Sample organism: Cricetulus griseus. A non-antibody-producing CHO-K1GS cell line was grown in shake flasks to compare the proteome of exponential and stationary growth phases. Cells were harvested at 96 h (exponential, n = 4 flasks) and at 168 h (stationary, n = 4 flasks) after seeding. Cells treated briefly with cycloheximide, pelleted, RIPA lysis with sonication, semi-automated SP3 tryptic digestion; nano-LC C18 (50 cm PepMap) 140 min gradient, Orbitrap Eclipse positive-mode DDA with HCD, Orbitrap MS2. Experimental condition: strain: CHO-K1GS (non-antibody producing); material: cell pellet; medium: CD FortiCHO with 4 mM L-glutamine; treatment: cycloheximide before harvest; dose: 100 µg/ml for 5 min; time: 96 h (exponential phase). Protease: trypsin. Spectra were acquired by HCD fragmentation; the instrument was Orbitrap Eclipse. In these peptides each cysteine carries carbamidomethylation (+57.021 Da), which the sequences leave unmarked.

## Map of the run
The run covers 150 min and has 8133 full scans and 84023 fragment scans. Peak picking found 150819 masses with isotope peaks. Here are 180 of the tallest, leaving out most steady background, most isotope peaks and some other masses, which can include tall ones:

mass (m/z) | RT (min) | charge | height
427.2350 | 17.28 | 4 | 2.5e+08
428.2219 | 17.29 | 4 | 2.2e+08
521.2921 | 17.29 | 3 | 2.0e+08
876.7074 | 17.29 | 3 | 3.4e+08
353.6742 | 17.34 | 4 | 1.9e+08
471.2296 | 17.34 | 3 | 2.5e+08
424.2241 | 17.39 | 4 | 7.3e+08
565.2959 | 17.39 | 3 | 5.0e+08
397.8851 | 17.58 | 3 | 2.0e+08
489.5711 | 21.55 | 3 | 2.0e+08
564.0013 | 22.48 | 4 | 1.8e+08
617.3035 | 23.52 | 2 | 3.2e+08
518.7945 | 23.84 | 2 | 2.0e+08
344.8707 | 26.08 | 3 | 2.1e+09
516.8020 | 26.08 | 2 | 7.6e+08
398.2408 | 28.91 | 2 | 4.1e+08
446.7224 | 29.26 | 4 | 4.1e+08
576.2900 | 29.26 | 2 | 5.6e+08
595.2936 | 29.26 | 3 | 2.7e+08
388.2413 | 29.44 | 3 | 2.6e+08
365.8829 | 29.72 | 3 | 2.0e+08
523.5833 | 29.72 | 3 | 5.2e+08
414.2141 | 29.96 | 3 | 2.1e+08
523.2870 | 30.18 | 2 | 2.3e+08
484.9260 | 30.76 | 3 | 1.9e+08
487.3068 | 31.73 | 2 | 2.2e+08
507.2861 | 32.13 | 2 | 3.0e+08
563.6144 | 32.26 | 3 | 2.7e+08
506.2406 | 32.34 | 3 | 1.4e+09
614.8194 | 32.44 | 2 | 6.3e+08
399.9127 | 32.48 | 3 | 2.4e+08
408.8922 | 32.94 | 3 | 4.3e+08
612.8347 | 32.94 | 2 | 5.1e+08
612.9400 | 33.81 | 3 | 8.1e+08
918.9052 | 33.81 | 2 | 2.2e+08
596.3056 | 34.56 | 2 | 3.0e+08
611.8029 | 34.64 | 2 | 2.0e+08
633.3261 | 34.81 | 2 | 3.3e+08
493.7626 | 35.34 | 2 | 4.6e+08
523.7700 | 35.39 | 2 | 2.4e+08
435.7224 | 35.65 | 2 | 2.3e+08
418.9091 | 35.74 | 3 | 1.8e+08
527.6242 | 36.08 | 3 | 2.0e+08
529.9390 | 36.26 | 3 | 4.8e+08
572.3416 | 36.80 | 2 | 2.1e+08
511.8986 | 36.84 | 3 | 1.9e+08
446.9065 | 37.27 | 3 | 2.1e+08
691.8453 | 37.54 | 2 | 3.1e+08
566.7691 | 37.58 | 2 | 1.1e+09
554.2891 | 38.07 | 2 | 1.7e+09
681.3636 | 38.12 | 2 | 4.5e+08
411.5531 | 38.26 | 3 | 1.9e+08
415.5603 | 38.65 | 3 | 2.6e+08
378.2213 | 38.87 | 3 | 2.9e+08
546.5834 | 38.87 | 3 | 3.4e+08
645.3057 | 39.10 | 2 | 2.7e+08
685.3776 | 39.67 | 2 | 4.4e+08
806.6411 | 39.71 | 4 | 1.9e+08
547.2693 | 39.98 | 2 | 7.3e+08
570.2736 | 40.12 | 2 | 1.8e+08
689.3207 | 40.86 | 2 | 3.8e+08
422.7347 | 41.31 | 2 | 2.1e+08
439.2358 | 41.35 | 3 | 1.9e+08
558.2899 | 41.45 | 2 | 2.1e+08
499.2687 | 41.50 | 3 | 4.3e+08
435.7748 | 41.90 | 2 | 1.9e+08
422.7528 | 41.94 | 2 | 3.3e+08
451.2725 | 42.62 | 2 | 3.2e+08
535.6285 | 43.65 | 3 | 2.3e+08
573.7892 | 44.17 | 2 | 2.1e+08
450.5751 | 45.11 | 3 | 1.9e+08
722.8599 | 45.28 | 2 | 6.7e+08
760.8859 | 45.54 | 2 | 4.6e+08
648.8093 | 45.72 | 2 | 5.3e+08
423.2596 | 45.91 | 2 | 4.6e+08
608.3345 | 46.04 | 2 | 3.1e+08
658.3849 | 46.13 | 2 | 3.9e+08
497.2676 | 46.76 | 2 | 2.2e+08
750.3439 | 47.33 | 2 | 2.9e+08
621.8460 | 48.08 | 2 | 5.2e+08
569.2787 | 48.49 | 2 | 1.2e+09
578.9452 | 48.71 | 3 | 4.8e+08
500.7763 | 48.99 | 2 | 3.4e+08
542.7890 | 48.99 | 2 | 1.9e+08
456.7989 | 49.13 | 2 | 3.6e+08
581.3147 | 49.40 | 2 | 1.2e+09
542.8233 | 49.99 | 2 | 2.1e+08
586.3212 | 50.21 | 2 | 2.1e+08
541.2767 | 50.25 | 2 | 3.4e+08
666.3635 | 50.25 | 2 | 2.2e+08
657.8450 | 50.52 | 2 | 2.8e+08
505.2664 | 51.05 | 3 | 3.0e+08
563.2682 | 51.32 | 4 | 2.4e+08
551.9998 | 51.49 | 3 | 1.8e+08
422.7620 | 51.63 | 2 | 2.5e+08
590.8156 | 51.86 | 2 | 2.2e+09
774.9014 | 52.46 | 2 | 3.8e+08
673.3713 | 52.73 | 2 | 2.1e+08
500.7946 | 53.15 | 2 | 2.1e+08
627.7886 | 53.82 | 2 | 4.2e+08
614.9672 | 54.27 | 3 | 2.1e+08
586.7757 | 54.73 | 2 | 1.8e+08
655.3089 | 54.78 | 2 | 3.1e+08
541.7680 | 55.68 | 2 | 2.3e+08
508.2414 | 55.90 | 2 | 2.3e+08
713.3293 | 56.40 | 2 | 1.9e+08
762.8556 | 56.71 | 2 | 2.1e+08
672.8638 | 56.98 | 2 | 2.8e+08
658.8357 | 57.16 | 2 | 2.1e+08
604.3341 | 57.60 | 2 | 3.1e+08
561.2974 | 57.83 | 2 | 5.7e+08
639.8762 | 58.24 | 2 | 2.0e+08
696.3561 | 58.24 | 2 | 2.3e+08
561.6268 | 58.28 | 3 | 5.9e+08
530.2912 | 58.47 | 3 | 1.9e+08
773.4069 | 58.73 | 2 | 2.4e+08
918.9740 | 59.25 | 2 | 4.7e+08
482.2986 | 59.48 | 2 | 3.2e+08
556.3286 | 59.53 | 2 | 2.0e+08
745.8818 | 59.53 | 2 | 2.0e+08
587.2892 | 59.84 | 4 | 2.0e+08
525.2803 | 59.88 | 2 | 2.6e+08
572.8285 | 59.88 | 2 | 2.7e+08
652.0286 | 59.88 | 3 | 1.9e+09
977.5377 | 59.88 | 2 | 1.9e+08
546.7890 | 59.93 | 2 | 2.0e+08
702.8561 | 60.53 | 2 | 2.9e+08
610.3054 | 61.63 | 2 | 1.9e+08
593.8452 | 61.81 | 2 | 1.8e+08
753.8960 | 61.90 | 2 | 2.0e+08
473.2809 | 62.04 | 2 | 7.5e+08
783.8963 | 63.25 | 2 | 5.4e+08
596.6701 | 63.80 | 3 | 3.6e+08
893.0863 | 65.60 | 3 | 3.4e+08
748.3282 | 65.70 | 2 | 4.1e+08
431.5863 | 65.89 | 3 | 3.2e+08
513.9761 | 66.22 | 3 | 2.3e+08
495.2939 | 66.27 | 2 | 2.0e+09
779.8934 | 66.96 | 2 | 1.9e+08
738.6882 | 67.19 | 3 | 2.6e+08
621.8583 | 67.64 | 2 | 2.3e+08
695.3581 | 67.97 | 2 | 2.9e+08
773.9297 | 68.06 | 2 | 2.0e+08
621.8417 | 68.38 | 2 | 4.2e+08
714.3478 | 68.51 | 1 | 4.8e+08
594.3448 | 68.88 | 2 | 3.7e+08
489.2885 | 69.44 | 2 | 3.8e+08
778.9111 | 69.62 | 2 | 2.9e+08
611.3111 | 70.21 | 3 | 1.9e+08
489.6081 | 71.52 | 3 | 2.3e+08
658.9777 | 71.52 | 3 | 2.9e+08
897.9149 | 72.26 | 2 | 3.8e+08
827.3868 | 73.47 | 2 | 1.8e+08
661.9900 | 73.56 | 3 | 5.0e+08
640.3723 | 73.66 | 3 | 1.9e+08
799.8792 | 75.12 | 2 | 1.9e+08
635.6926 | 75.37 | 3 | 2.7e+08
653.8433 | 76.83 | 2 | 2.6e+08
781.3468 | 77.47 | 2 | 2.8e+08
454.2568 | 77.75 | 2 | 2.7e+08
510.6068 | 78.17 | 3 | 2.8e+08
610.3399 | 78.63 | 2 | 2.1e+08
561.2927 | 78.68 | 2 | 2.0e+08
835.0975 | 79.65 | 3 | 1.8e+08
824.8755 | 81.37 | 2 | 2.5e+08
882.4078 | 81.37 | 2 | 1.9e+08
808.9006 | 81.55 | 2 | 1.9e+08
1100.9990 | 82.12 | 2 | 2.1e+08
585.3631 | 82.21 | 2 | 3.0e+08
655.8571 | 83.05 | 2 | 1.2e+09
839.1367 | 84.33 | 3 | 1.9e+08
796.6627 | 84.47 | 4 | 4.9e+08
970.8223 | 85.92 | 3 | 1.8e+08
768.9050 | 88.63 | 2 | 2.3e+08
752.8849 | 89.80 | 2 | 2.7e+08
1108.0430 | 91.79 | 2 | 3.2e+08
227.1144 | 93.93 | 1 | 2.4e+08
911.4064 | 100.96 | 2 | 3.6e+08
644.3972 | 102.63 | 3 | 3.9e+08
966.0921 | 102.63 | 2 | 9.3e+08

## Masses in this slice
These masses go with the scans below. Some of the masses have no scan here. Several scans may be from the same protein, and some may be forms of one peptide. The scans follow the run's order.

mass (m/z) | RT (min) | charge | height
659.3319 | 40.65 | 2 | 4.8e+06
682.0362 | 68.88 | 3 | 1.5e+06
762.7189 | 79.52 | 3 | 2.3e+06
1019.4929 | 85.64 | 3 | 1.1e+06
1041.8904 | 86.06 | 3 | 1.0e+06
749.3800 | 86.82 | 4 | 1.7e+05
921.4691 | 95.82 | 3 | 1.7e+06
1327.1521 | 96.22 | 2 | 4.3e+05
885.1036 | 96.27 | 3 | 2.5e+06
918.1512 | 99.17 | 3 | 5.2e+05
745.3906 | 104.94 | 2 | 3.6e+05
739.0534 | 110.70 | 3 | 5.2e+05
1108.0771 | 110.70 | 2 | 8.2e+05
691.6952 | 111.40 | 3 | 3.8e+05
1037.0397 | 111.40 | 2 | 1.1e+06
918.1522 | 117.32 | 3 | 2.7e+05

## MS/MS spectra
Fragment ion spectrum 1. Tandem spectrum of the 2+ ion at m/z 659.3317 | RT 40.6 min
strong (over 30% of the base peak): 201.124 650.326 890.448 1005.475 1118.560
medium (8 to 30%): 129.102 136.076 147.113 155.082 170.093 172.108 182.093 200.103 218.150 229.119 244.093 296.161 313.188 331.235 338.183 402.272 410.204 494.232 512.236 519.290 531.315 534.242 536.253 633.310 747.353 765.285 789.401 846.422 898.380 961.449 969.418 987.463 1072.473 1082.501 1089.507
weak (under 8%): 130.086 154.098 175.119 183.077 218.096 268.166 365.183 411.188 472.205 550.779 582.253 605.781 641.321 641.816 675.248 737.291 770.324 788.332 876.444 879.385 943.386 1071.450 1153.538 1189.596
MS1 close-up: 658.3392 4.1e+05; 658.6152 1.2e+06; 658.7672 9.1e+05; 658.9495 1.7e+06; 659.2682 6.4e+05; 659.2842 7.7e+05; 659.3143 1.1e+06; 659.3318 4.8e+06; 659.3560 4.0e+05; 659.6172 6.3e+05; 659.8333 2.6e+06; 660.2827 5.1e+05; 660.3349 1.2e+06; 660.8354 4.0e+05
Top candidate: QALDTEEEAIAK (confident, 99%)
Annotated peaks: 147.113 = y1, 218.150 = y2, 331.235 = y3, 402.272 = y4, 531.315 = y5, 789.401 = y7, 890.448 = y8, 1005.475 = y9, 1118.560 = y10, 1189.596 = y11, 200.103 = b2, 313.188 = b3, 129.102 = y1-H2O, 130.086 = y1-NH3, 201.124 = y2-NH3, 987.463 = y9-H2O, 494.232 = y9-H2O^2+, 550.779 = y10-H2O^2+, 182.093 = b2-H2O, 183.077 = b2-NH3, 296.161 = b3-NH3, 410.204 = b4-H2O, 411.188 = b4-NH3, 512.236 = b5-NH3, 770.324 = b7-NH3, 898.380 = b8-H2O, 969.418 = b9-H2O, 1082.501 = b10-H2O, 1153.538 = b11-H2O, 172.108 = a2, 650.326 = precursor-H2O^2+
Another precursor seems to contribute: DIQDVNVEEEK, 2+, precursor 659.31. Ions: 229.119 = b2, 472.205 = b4, 534.242 = y4, 633.310 = y5, 747.353 = y6, 846.422 = y7, 961.449 = y8, 1089.507 = y9

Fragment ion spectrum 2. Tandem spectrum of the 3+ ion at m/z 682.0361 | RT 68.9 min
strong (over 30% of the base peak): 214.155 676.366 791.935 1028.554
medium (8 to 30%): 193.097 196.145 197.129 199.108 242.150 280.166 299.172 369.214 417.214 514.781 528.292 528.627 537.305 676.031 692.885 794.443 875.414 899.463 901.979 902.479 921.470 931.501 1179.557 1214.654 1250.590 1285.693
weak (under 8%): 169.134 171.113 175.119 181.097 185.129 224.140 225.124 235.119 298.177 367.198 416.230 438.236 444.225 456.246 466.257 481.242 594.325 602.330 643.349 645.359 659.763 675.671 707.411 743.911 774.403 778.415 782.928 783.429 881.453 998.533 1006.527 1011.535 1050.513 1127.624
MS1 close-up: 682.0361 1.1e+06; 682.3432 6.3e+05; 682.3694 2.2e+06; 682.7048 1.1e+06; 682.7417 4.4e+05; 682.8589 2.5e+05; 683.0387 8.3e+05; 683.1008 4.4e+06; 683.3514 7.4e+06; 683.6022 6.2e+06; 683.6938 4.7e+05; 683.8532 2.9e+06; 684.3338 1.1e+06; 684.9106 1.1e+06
Top candidate: QIGYPTVASVPHSIINGYK (confident, 99%)
Annotated peaks: 367.198 = y3, 481.242 = y4, 594.325 = y5, 707.411 = y6, 794.443 = y7, 931.501 = y8, 466.257 = y8^2+, 1028.554 = y9, 514.781 = y9^2+, 1127.624 = y10, 1214.654 = y11, 1285.693 = y12, 643.349 = y12^2+, 692.885 = y13^2+, 791.935 = y15^2+, 901.979 = y17^2+, 242.150 = b2, 299.172 = b3, 1011.535 = y9-NH3, 782.928 = y15-H2O^2+, 783.429 = y15-NH3^2+, 224.140 = b2-H2O, 225.124 = b2-NH3, 444.225 = b4-H2O, 899.463 = b9-H2O, 998.533 = b10-H2O, 214.155 = a2, 676.031 = precursor-H2O^3+, 676.366 = precursor-NH3^3+, 169.134 = int. VP-CO, 171.113 = int. IG, 181.097 = int. PT-H2O, 197.129 = int. VP, 199.108 = int. PT, 235.119 = int. PH, 280.166 = int. PTV-H2O, 298.177 = int. PTV, 369.214 = int. PTVA, 456.246 = int. PTVAS, 902.479 = y17^2+ M+1

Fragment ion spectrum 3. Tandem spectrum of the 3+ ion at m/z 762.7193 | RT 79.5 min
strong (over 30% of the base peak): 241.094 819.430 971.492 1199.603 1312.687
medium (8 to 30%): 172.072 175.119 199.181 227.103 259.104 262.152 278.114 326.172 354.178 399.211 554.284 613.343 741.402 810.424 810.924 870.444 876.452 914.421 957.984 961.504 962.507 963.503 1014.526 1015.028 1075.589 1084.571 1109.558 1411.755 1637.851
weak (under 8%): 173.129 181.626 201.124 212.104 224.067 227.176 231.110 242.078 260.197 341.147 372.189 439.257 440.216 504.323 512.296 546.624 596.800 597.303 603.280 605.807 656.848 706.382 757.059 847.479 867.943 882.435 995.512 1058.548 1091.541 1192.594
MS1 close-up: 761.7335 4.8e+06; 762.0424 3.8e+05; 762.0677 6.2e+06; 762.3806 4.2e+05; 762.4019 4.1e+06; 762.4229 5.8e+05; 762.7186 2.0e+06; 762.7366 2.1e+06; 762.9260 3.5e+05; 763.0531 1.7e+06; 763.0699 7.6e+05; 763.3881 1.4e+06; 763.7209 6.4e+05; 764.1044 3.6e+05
Top candidate: NGSIYNPEVLDITEQTLHSR (confident, 99%)
Annotated peaks: 175.119 = y1, 262.152 = y2, 399.211 = y3, 512.296 = y4, 613.343 = y5, 741.402 = y6, 870.444 = y7, 971.492 = y8, 1084.571 = y9, 1199.603 = y10, 1312.687 = y11, 656.848 = y11^2+, 1411.755 = y12, 706.382 = y12^2+, 1637.851 = y14, 819.430 = y14^2+, 876.452 = y15^2+, 957.984 = y16^2+, 1014.526 = y17^2+, 172.072 = b2, 259.104 = b3, 372.189 = b4, 810.424 = y14-H2O^2+, 810.924 = y14-NH3^2+, 867.943 = y15-NH3^2+, 241.094 = b3-H2O, 242.078 = b3-NH3, 354.178 = b4-H2O, 231.110 = a3, 173.129 = int. SI-CO, 201.124 = int. SI, 212.104 = int. NP, 227.103 = int. PE, 278.114 = int. YN, 326.172 = int. PEV, 341.147 = int. NPE, 439.257 = int. PEVL, 440.216 = int. NPEV, 554.284 = int. PEVLD, 1015.028 = y17^2+ M+1

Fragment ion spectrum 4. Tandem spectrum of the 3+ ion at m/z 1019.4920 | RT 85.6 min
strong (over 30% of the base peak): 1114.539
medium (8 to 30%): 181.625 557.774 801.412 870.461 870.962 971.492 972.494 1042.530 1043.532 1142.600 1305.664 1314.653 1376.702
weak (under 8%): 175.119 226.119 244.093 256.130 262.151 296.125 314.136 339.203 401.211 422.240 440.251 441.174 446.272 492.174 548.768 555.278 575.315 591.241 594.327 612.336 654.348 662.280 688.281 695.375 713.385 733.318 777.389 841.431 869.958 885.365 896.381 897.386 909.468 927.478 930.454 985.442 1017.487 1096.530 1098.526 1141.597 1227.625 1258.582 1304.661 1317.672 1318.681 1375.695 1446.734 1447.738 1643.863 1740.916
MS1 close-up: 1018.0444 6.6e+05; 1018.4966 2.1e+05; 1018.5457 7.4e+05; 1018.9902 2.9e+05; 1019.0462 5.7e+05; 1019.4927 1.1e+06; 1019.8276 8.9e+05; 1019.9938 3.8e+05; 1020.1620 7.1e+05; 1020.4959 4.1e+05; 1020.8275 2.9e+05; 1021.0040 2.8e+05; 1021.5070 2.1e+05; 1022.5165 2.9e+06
Top candidate: ATTPQLTDVSEDLDQQSLPSEPEEALSR (confident, 99%)
Annotated peaks: 175.119 = y1, 262.151 = y2, 446.272 = y4, 575.315 = y5, 801.412 = y7, 401.211 = y7^2+, 930.454 = y8, 1017.487 = y9, 1114.539 = y10, 557.774 = y10^2+, 1227.625 = y11, 1314.653 = y12, 612.336 = b6, 713.385 = b7, 927.478 = b9, 1258.582 = b12, 1096.530 = y10-H2O, 548.768 = y10-H2O^2+, 256.130 = b3-H2O, 594.327 = b6-H2O, 695.375 = b7-H2O, 909.468 = b9-H2O, 226.119 = int. PQ, 244.093 = int. DQ, 296.125 = int. PSE-H2O, 314.136 = int. PSE, 339.203 = int. PQL, 440.251 = int. TPQL, 555.278 = int. PQLTD, 654.348 = int. PQLTDV

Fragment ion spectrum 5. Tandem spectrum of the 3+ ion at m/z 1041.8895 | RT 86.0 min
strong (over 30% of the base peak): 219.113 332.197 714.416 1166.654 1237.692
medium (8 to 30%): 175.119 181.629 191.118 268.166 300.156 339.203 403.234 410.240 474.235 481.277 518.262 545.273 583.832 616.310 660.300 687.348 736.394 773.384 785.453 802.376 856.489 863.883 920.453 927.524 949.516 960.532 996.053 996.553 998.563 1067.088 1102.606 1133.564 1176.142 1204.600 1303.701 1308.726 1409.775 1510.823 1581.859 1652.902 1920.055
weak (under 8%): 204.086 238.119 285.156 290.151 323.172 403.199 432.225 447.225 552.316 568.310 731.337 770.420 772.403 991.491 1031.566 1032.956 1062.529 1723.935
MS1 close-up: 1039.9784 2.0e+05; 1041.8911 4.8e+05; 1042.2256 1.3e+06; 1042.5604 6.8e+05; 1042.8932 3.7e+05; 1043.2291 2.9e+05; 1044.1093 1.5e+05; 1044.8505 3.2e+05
Top candidate: AFLADPSAFAAAAPVAAATTAAPAAAAAPAKAEAK (confident, 99%)
Annotated peaks: 714.416 = y7, 785.453 = y8, 856.489 = y9, 927.524 = y10, 998.563 = y11, 1166.654 = y13, 583.832 = y13^2+, 1237.692 = y14, 1308.726 = y15, 1409.775 = y16, 1510.823 = y17, 1581.859 = y18, 1652.902 = y19, 1723.935 = y20, 1920.055 = y22, 960.532 = y22^2+, 996.053 = y23^2+, 1031.566 = y24^2+, 1067.088 = y25^2+, 1102.606 = y26^2+, 1176.142 = y27^2+, 1303.701 = y30^2+, 219.113 = b2, 332.197 = b3, 403.234 = b4, 518.262 = b5, 773.384 = b8, 920.453 = b9, 991.491 = b10, 1062.529 = b11, 1133.564 = b12, 1204.600 = b13, 191.118 = a2, 268.166 = int. APV, 285.156 = int. AAAA, 290.151 = int. AFA, 300.156 = int. LAD, 339.203 = int. AAPV, 403.199 = int. PSAF, 410.240 = int. PVAAA, 447.225 = int. FLAD, 474.235 = int. PSAFA, 545.273 = int. PSAFAA, 568.310 = int. PAKAEA, 996.553 = y23^2+ M+1

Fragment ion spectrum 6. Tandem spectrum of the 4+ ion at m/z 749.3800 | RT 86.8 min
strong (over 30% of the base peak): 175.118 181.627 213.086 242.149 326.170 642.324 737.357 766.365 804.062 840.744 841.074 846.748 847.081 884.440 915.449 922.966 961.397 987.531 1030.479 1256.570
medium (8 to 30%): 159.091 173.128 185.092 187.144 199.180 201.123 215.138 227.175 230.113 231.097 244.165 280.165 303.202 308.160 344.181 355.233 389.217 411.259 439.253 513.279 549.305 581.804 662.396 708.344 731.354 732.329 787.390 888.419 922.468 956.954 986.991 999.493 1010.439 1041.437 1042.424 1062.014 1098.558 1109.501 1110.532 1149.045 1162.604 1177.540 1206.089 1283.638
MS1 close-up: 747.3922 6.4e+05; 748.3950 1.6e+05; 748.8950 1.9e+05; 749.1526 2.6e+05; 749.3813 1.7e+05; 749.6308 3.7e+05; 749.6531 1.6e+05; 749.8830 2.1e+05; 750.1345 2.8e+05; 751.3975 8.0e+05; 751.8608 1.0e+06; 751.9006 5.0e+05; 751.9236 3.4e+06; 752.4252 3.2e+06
Top candidate: ETLLQLSSPLHFVNTHFN[Deamidated]GAGSPQDGVK (confident, 99%)
Annotated peaks: 303.202 = y3, 787.390 = y8, 915.449 = y10, 1030.479 = y11, 1177.540 = y12, 888.419 = y17^2+, 956.954 = y18^2+, 1062.014 = y20^2+, 737.357 = y21^3+, 1149.045 = y22^2+, 766.365 = y22^3+, 804.062 = y23^3+, 846.748 = y24^3+, 884.440 = y25^3+, 231.097 = b2, 344.181 = b3, 213.086 = b2-H2O, 326.170 = b3-H2O, 439.253 = b4-H2O, 355.233 = int. LLQ, 847.081 = y24^3+ M+1

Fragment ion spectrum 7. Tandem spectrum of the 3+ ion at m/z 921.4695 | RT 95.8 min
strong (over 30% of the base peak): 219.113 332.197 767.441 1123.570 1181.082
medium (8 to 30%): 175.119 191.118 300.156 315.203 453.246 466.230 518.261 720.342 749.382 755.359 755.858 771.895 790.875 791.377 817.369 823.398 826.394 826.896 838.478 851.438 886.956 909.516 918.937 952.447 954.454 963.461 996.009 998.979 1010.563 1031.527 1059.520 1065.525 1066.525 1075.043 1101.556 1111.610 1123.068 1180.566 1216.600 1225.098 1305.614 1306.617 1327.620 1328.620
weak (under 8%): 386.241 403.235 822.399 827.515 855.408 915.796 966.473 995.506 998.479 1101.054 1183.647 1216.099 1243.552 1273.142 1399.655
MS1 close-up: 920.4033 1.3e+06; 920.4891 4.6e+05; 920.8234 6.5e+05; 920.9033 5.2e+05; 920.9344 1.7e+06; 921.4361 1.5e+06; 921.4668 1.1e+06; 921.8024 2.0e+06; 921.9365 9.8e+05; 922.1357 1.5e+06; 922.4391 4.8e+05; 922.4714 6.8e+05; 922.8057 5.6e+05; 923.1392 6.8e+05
Top candidate: no peptide assigned

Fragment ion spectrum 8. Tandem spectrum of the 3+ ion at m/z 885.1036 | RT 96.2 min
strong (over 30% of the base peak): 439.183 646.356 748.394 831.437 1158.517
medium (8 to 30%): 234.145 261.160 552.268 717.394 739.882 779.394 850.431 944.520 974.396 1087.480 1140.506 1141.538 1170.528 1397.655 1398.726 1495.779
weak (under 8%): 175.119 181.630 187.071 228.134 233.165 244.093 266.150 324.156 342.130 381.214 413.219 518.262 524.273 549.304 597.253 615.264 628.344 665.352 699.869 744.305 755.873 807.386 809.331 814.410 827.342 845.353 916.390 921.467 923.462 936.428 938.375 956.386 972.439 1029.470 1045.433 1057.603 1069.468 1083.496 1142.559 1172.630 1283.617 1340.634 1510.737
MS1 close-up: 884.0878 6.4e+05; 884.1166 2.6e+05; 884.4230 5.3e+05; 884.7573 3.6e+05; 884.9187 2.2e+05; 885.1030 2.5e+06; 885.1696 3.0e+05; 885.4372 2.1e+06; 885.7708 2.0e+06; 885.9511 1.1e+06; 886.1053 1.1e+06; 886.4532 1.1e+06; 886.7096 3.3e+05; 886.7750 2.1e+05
Top candidate: ELGEGEETELAPPEDLLNAPPAFSK (confident, 99%)
Annotated peaks: 234.145 = y2, 381.214 = y3, 549.304 = y5, 646.356 = y6, 717.394 = y7, 831.437 = y8, 944.520 = y9, 1057.603 = y10, 1172.630 = y11, 1398.726 = y13, 699.869 = y13^2+, 1495.779 = y14, 748.394 = y14^2+, 615.264 = b6, 744.305 = b7, 845.353 = b8, 974.396 = b9, 1087.480 = b10, 1158.517 = b11, 266.150 = y5-H2O^2+, 628.344 = y6-H2O, 814.410 = y8-NH3, 739.882 = y14-NH3^2+, 597.253 = b6-H2O, 827.342 = b8-H2O, 956.386 = b9-H2O, 1069.468 = b10-H2O, 1140.506 = b11-H2O, 187.071 = int. GE, 228.134 = int. LN, 244.093 = int. GEG, 324.156 = int. PPE, 342.130 = int. PED, 413.219 = int. PPAF, 439.183 = int. PPED, 552.268 = int. PPEDL, 665.352 = int. PPEDLL

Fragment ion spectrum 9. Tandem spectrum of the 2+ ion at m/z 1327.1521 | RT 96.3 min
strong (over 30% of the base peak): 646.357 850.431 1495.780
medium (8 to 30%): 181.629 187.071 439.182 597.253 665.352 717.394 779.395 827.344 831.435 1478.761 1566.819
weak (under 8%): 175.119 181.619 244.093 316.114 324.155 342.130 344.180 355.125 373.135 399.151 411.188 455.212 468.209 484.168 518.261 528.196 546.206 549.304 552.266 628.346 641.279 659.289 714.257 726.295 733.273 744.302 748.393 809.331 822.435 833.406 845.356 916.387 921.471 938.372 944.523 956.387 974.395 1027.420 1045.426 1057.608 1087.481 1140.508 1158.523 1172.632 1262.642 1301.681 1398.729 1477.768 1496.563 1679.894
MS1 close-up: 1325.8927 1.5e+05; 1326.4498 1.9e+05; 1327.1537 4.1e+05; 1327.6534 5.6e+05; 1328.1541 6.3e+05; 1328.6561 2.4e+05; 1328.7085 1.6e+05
The same neutral mass as scan 8, at another charge and at about the same time. The peaks in common include scan 8's y7, y8, y9, y10, y11, y13, y14 and y14^2+.
Top candidate: ELGEGEETELAPPEDLLNAPPAFSK (confident, 99%)
Annotated peaks: 549.304 = y5, 646.357 = y6, 717.394 = y7, 831.435 = y8, 944.523 = y9, 1057.608 = y10, 1172.632 = y11, 1301.681 = y12, 1398.729 = y13, 1495.780 = y14, 748.393 = y14^2+, 1566.819 = y15, 1679.894 = y16, 744.302 = b7, 845.356 = b8, 974.395 = b9, 1087.481 = b10, 1158.523 = b11, 628.346 = y6-H2O, 1477.768 = y14-H2O, 1478.761 = y14-NH3, 411.188 = b4-H2O, 468.209 = b5-H2O, 597.253 = b6-H2O, 726.295 = b7-H2O, 827.344 = b8-H2O, 956.387 = b9-H2O, 1140.508 = b11-H2O, 187.071 = int. GE, 244.093 = int. GEG, 316.114 = int. EGE, 324.155 = int. PPE, 342.130 = int. PED, 344.180 = int. TEL, 373.135 = int. GEGE, 439.182 = int. PPED, 455.212 = int. PEDL, 552.266 = int. PPEDL, 665.352 = int. PPEDLL

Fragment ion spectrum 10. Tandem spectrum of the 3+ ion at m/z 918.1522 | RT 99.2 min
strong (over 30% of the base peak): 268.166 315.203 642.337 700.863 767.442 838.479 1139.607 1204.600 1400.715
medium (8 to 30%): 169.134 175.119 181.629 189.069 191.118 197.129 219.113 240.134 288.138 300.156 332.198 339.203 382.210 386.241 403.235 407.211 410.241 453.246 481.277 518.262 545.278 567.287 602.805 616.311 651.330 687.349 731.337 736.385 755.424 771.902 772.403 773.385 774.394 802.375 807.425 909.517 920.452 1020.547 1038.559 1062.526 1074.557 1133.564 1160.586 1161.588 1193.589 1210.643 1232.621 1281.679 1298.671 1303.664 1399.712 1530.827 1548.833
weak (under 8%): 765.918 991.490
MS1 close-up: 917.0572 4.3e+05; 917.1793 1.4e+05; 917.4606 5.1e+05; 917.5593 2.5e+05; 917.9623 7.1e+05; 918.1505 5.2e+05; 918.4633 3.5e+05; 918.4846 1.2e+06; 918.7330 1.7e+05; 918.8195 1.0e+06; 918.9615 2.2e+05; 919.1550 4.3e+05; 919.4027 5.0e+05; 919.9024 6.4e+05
Compared with scan 5, this peptide measures about 371.21 Da lighter. Shared peaks include that scan's b4, b5, b8, b9, b10, b11, b12 and b13. Shifted by that mass: scan 5's y16 to 1038.559 (y12 here), y17 to 1139.607 (y13 here), y18 to 1210.643 (y14 here), y19 to 1281.679 (y15 here), y22 to 1548.833 (y18 here).
Top candidate: AFLADPSAFAAAAPVAAATT[Formyl]AAPAAAAAPAK (probable, 90%)
Annotated peaks: 315.203 = y3, 386.241 = y4, 767.442 = y9, 838.479 = y10, 909.517 = y11, 1038.559 = y12, 1139.607 = y13, 1210.643 = y14, 1281.679 = y15, 1548.833 = y18, 219.113 = b2, 332.198 = b3, 403.235 = b4, 518.262 = b5, 773.385 = b8, 920.452 = b9, 991.490 = b10, 1062.526 = b11, 1133.564 = b12, 1204.600 = b13, 1400.715 = b15, 1020.547 = y12-H2O, 1530.827 = y18-H2O, 765.918 = y18-H2O^2+, 191.118 = a2, 169.134 = int. PV-CO, 197.129 = int. PV, 240.134 = int. AAP, 268.166 = int. APV, 300.156 = int. LAD, 339.203 = int. AAPV, 382.210 = int. PAAAA, 410.241 = int. PVAAA, 453.246 = int. PAAAAA

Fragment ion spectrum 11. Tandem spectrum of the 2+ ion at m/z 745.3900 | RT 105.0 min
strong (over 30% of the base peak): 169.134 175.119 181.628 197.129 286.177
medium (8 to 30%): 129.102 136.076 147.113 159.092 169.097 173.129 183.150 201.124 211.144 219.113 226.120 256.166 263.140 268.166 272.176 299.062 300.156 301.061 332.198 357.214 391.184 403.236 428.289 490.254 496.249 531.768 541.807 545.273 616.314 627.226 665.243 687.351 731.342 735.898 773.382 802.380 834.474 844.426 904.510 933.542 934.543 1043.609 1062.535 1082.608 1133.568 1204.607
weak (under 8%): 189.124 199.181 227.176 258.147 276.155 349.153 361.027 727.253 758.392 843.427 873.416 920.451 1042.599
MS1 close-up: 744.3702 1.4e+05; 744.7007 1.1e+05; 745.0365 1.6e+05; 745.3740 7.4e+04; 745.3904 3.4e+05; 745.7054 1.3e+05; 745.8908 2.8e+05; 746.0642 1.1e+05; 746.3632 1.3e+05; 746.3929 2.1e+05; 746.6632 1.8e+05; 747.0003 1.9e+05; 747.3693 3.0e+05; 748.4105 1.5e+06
Relative to scan 5, the neutral mass is about 1633.88 Da lighter. Shared peaks include scan 5's b2, b3, b4, b8, b9, b11, b12 and b13. Shifted by that mass: scan 5's y22 to 286.177 (y3 here).
Top candidate: AFLADPSAFAAAAPVA (confident, 99%)
Annotated peaks: 189.124 = y2, 286.177 = y3, 357.214 = y4, 219.113 = b2, 332.198 = b3, 403.236 = b4, 773.382 = b8, 920.451 = b9, 1062.535 = b11, 1133.568 = b12, 1204.607 = b13, 268.166 = y3-H2O, 300.156 = int. LAD, 545.273 = int. PSAFAA

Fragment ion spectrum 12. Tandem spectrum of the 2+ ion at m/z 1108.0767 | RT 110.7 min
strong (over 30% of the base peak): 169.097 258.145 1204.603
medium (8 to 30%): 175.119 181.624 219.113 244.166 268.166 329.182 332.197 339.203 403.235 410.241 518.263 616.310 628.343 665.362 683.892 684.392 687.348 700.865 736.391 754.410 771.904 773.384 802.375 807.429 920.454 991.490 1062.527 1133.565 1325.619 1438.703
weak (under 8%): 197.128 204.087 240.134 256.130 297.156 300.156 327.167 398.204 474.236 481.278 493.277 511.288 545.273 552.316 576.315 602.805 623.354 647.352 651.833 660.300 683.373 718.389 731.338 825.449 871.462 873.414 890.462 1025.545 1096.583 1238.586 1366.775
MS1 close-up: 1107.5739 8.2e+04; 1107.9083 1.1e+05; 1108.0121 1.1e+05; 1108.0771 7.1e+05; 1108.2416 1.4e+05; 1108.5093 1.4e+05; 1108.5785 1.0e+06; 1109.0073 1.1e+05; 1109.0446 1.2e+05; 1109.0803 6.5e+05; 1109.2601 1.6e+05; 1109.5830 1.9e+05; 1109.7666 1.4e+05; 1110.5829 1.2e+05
Against scan 11, this peptide measures about 725.37 Da heavier. The peaks in common include scan 11's b2, b3, b4, b8, b9, b11, b12 and b13.
Top candidate: AFLADPSAFAAAAPVAAATTAAPAA (confident, 99%)
Annotated peaks: 258.145 = y3, 329.182 = y4, 219.113 = b2, 332.197 = b3, 403.235 = b4, 518.263 = b5, 773.384 = b8, 920.454 = b9, 991.490 = b10, 1062.527 = b11, 1133.565 = b12, 1204.603 = b13, 240.134 = y3-H2O, 256.130 = int. PSA, 268.166 = int. APV, 300.156 = int. LAD, 339.203 = int. AAPV, 410.241 = int. PVAAA, 474.236 = int. PSAFA, 511.288 = int. PVAAAT, 545.273 = int. PSAFAA

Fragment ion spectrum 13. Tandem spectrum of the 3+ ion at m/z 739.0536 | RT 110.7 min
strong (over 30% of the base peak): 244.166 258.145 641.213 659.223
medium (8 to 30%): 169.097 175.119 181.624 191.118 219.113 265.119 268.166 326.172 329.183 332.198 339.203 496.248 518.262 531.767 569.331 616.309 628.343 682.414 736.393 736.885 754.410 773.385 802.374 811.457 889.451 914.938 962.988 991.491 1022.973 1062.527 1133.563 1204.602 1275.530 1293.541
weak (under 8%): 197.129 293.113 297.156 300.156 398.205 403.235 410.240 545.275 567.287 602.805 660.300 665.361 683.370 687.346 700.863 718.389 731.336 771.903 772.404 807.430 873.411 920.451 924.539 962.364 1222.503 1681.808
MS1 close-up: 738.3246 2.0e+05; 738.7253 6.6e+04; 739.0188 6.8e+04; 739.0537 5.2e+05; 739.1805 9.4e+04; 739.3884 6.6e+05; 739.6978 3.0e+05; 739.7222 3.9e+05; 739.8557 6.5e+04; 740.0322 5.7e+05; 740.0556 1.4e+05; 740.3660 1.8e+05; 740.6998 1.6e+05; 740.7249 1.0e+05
Same neutral mass as scan 12, in a different charge state and at about the same time. The peaks in common include scan 12's b8, b9, b10, b11, b12, b13, y3 and y4.
Top candidate: AFLADPSAFAAAAPVAAATTAAPAA (confident, 99%)
Annotated peaks: 258.145 = y3, 329.183 = y4, 219.113 = b2, 332.198 = b3, 403.235 = b4, 518.262 = b5, 773.385 = b8, 920.451 = b9, 991.491 = b10, 1062.527 = b11, 1133.563 = b12, 1204.602 = b13, 191.118 = a2, 268.166 = int. APV, 300.156 = int. LAD, 339.203 = int. AAPV, 410.240 = int. PVAAA, 545.275 = int. PSAFAA

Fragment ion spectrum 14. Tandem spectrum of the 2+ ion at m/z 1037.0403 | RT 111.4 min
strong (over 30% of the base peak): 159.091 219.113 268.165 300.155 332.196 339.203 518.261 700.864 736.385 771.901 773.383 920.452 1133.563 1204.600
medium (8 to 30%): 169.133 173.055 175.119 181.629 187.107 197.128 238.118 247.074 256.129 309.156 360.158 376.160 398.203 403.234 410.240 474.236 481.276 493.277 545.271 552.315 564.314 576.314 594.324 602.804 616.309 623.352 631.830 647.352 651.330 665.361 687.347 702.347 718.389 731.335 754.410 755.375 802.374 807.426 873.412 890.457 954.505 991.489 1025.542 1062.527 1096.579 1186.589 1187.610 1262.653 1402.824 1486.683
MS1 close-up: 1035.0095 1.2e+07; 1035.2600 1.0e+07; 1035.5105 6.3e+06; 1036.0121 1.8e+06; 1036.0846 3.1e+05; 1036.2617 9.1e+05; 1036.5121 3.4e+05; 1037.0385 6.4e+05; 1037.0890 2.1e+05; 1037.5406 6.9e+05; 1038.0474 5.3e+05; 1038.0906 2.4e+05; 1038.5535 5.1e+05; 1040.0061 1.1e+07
Relative to scan 12, this peptide measures about 142.07 Da lighter. Recurring here: that scan's b4, b5, b8, b9, b10, b11, b12 and b13. Moved by the same mass: that scan's y4 to 187.107 (y2 here).
Top candidate: AFLADPSAFAAAAPVAAATTAAP (confident, 99%)
Annotated peaks: 187.107 = y2, 219.113 = b2, 332.196 = b3, 403.234 = b4, 518.261 = b5, 702.347 = b7, 773.383 = b8, 920.452 = b9, 991.489 = b10, 1062.527 = b11, 1133.563 = b12, 1204.600 = b13, 754.410 = y9-H2O, 755.375 = b8-H2O, 1186.589 = b13-H2O, 238.118 = int. PSA-H2O, 256.129 = int. PSA, 268.165 = int. APV, 300.155 = int. LAD, 339.203 = int. AAPV, 410.240 = int. PVAAA, 474.236 = int. PSAFA, 545.271 = int. PSAFAA

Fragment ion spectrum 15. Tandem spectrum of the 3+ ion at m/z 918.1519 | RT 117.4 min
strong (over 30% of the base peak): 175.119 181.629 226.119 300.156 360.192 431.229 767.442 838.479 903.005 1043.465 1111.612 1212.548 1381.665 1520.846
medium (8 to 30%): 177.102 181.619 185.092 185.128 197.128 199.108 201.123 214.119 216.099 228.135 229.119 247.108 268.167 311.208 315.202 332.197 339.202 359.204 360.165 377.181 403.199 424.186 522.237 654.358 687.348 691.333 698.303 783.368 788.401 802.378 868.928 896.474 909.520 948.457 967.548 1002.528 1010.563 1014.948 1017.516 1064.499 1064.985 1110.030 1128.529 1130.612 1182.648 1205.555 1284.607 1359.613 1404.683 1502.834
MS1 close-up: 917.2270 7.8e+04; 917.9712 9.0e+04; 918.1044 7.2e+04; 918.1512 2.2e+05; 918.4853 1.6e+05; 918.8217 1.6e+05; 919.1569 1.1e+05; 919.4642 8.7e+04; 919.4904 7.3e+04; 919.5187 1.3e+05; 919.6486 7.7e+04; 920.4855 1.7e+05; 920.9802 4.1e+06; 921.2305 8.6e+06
Top candidate: [Formyl]-AFLADPSAFAAAAPVAAATTAAPAAAAAPAK (possible, 40%); alternatively other (possible, 60%)
Annotated peaks: 315.202 = y3, 767.442 = y9, 838.479 = y10, 909.520 = y11, 1010.563 = y12, 1111.612 = y13, 1182.648 = y14, 1520.846 = y18, 903.005 = y22^2+, 247.108 = b2, 360.192 = b3, 431.229 = b4, 201.123 = y2-NH3, 654.358 = y16-NH3^2+, 1502.834 = y18-H2O, 783.368 = b8-H2O, 332.197 = a3, 214.119 = int. AAA, 268.167 = int. APV, 300.156 = int. LAD, 339.202 = int. AAPV, 377.181 = int. SAFA, 403.199 = int. PSAF

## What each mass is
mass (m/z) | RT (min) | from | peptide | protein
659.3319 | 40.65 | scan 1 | QALDTEEEAIAK | Retreg2
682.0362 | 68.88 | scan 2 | QIGYPTVASVPHSIINGYK | Translational activator GCN1-like protein (A0A061I4X0)
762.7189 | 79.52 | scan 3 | NGSIYNPEVLDITEQTLHSR | Translational activator GCN1-like protein (A0A061I4X0)
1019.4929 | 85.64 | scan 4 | ATTPQLTDVSEDLDQQSLPSEPEEALSR | Retreg2
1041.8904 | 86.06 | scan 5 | AFLADPSAFAAAAPVAAATTAAPAAAAAPAKAEAK | Translational activator GCN1-like protein (A0A061I4X0)
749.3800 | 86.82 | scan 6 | ETLLQLSSPLHFVNTHFN[Deamidated]GAGSPQDGVK | Retreg2
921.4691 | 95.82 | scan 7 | no label | -
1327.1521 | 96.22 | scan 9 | ELGEGEETELAPPEDLLNAPPAFSK | Retreg2
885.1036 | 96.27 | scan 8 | ELGEGEETELAPPEDLLNAPPAFSK | Retreg2
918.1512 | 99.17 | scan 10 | AFLADPSAFAAAAPVAAATT[Formyl]AAPAAAAAPAK | Translational activator GCN1-like protein (A0A061I4X0)
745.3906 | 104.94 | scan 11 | AFLADPSAFAAAAPVA | Translational activator GCN1-like protein (A0A061I4X0)
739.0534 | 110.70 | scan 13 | AFLADPSAFAAAAPVAAATTAAPAA | Translational activator GCN1-like protein (A0A061I4X0)
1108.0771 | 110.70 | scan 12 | AFLADPSAFAAAAPVAAATTAAPAA | Translational activator GCN1-like protein (A0A061I4X0)
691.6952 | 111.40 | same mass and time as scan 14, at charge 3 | AFLADPSAFAAAAPVAAATTAAP | Translational activator GCN1-like protein (A0A061I4X0)
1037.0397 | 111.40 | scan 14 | AFLADPSAFAAAAPVAAATTAAP | Translational activator GCN1-like protein (A0A061I4X0)
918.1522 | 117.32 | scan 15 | [Formyl]-AFLADPSAFAAAAPVAAATTAAPAAAAAPAK (only a guess) | Translational activator GCN1-like protein (A0A061I4X0), if the peptide is right

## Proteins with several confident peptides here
- Scans 1, 4, 6, 8 and 9: 4 peptides of Reticulophagy regulator 2 isoform X3 (Retreg2, A0A9J7FBZ1). These scans cover residues 341-433 of its 558 residues.
- Scans 2, 3, 5, 10, 11, 12, 13 and 14: 7 peptides of Translational activator GCN1-like protein (H671_4g13390, A0A061I4X0). These scans cover residues 19-38, 63-81 and 102-136 of its 2654 residues. Scan 15 may belong here too.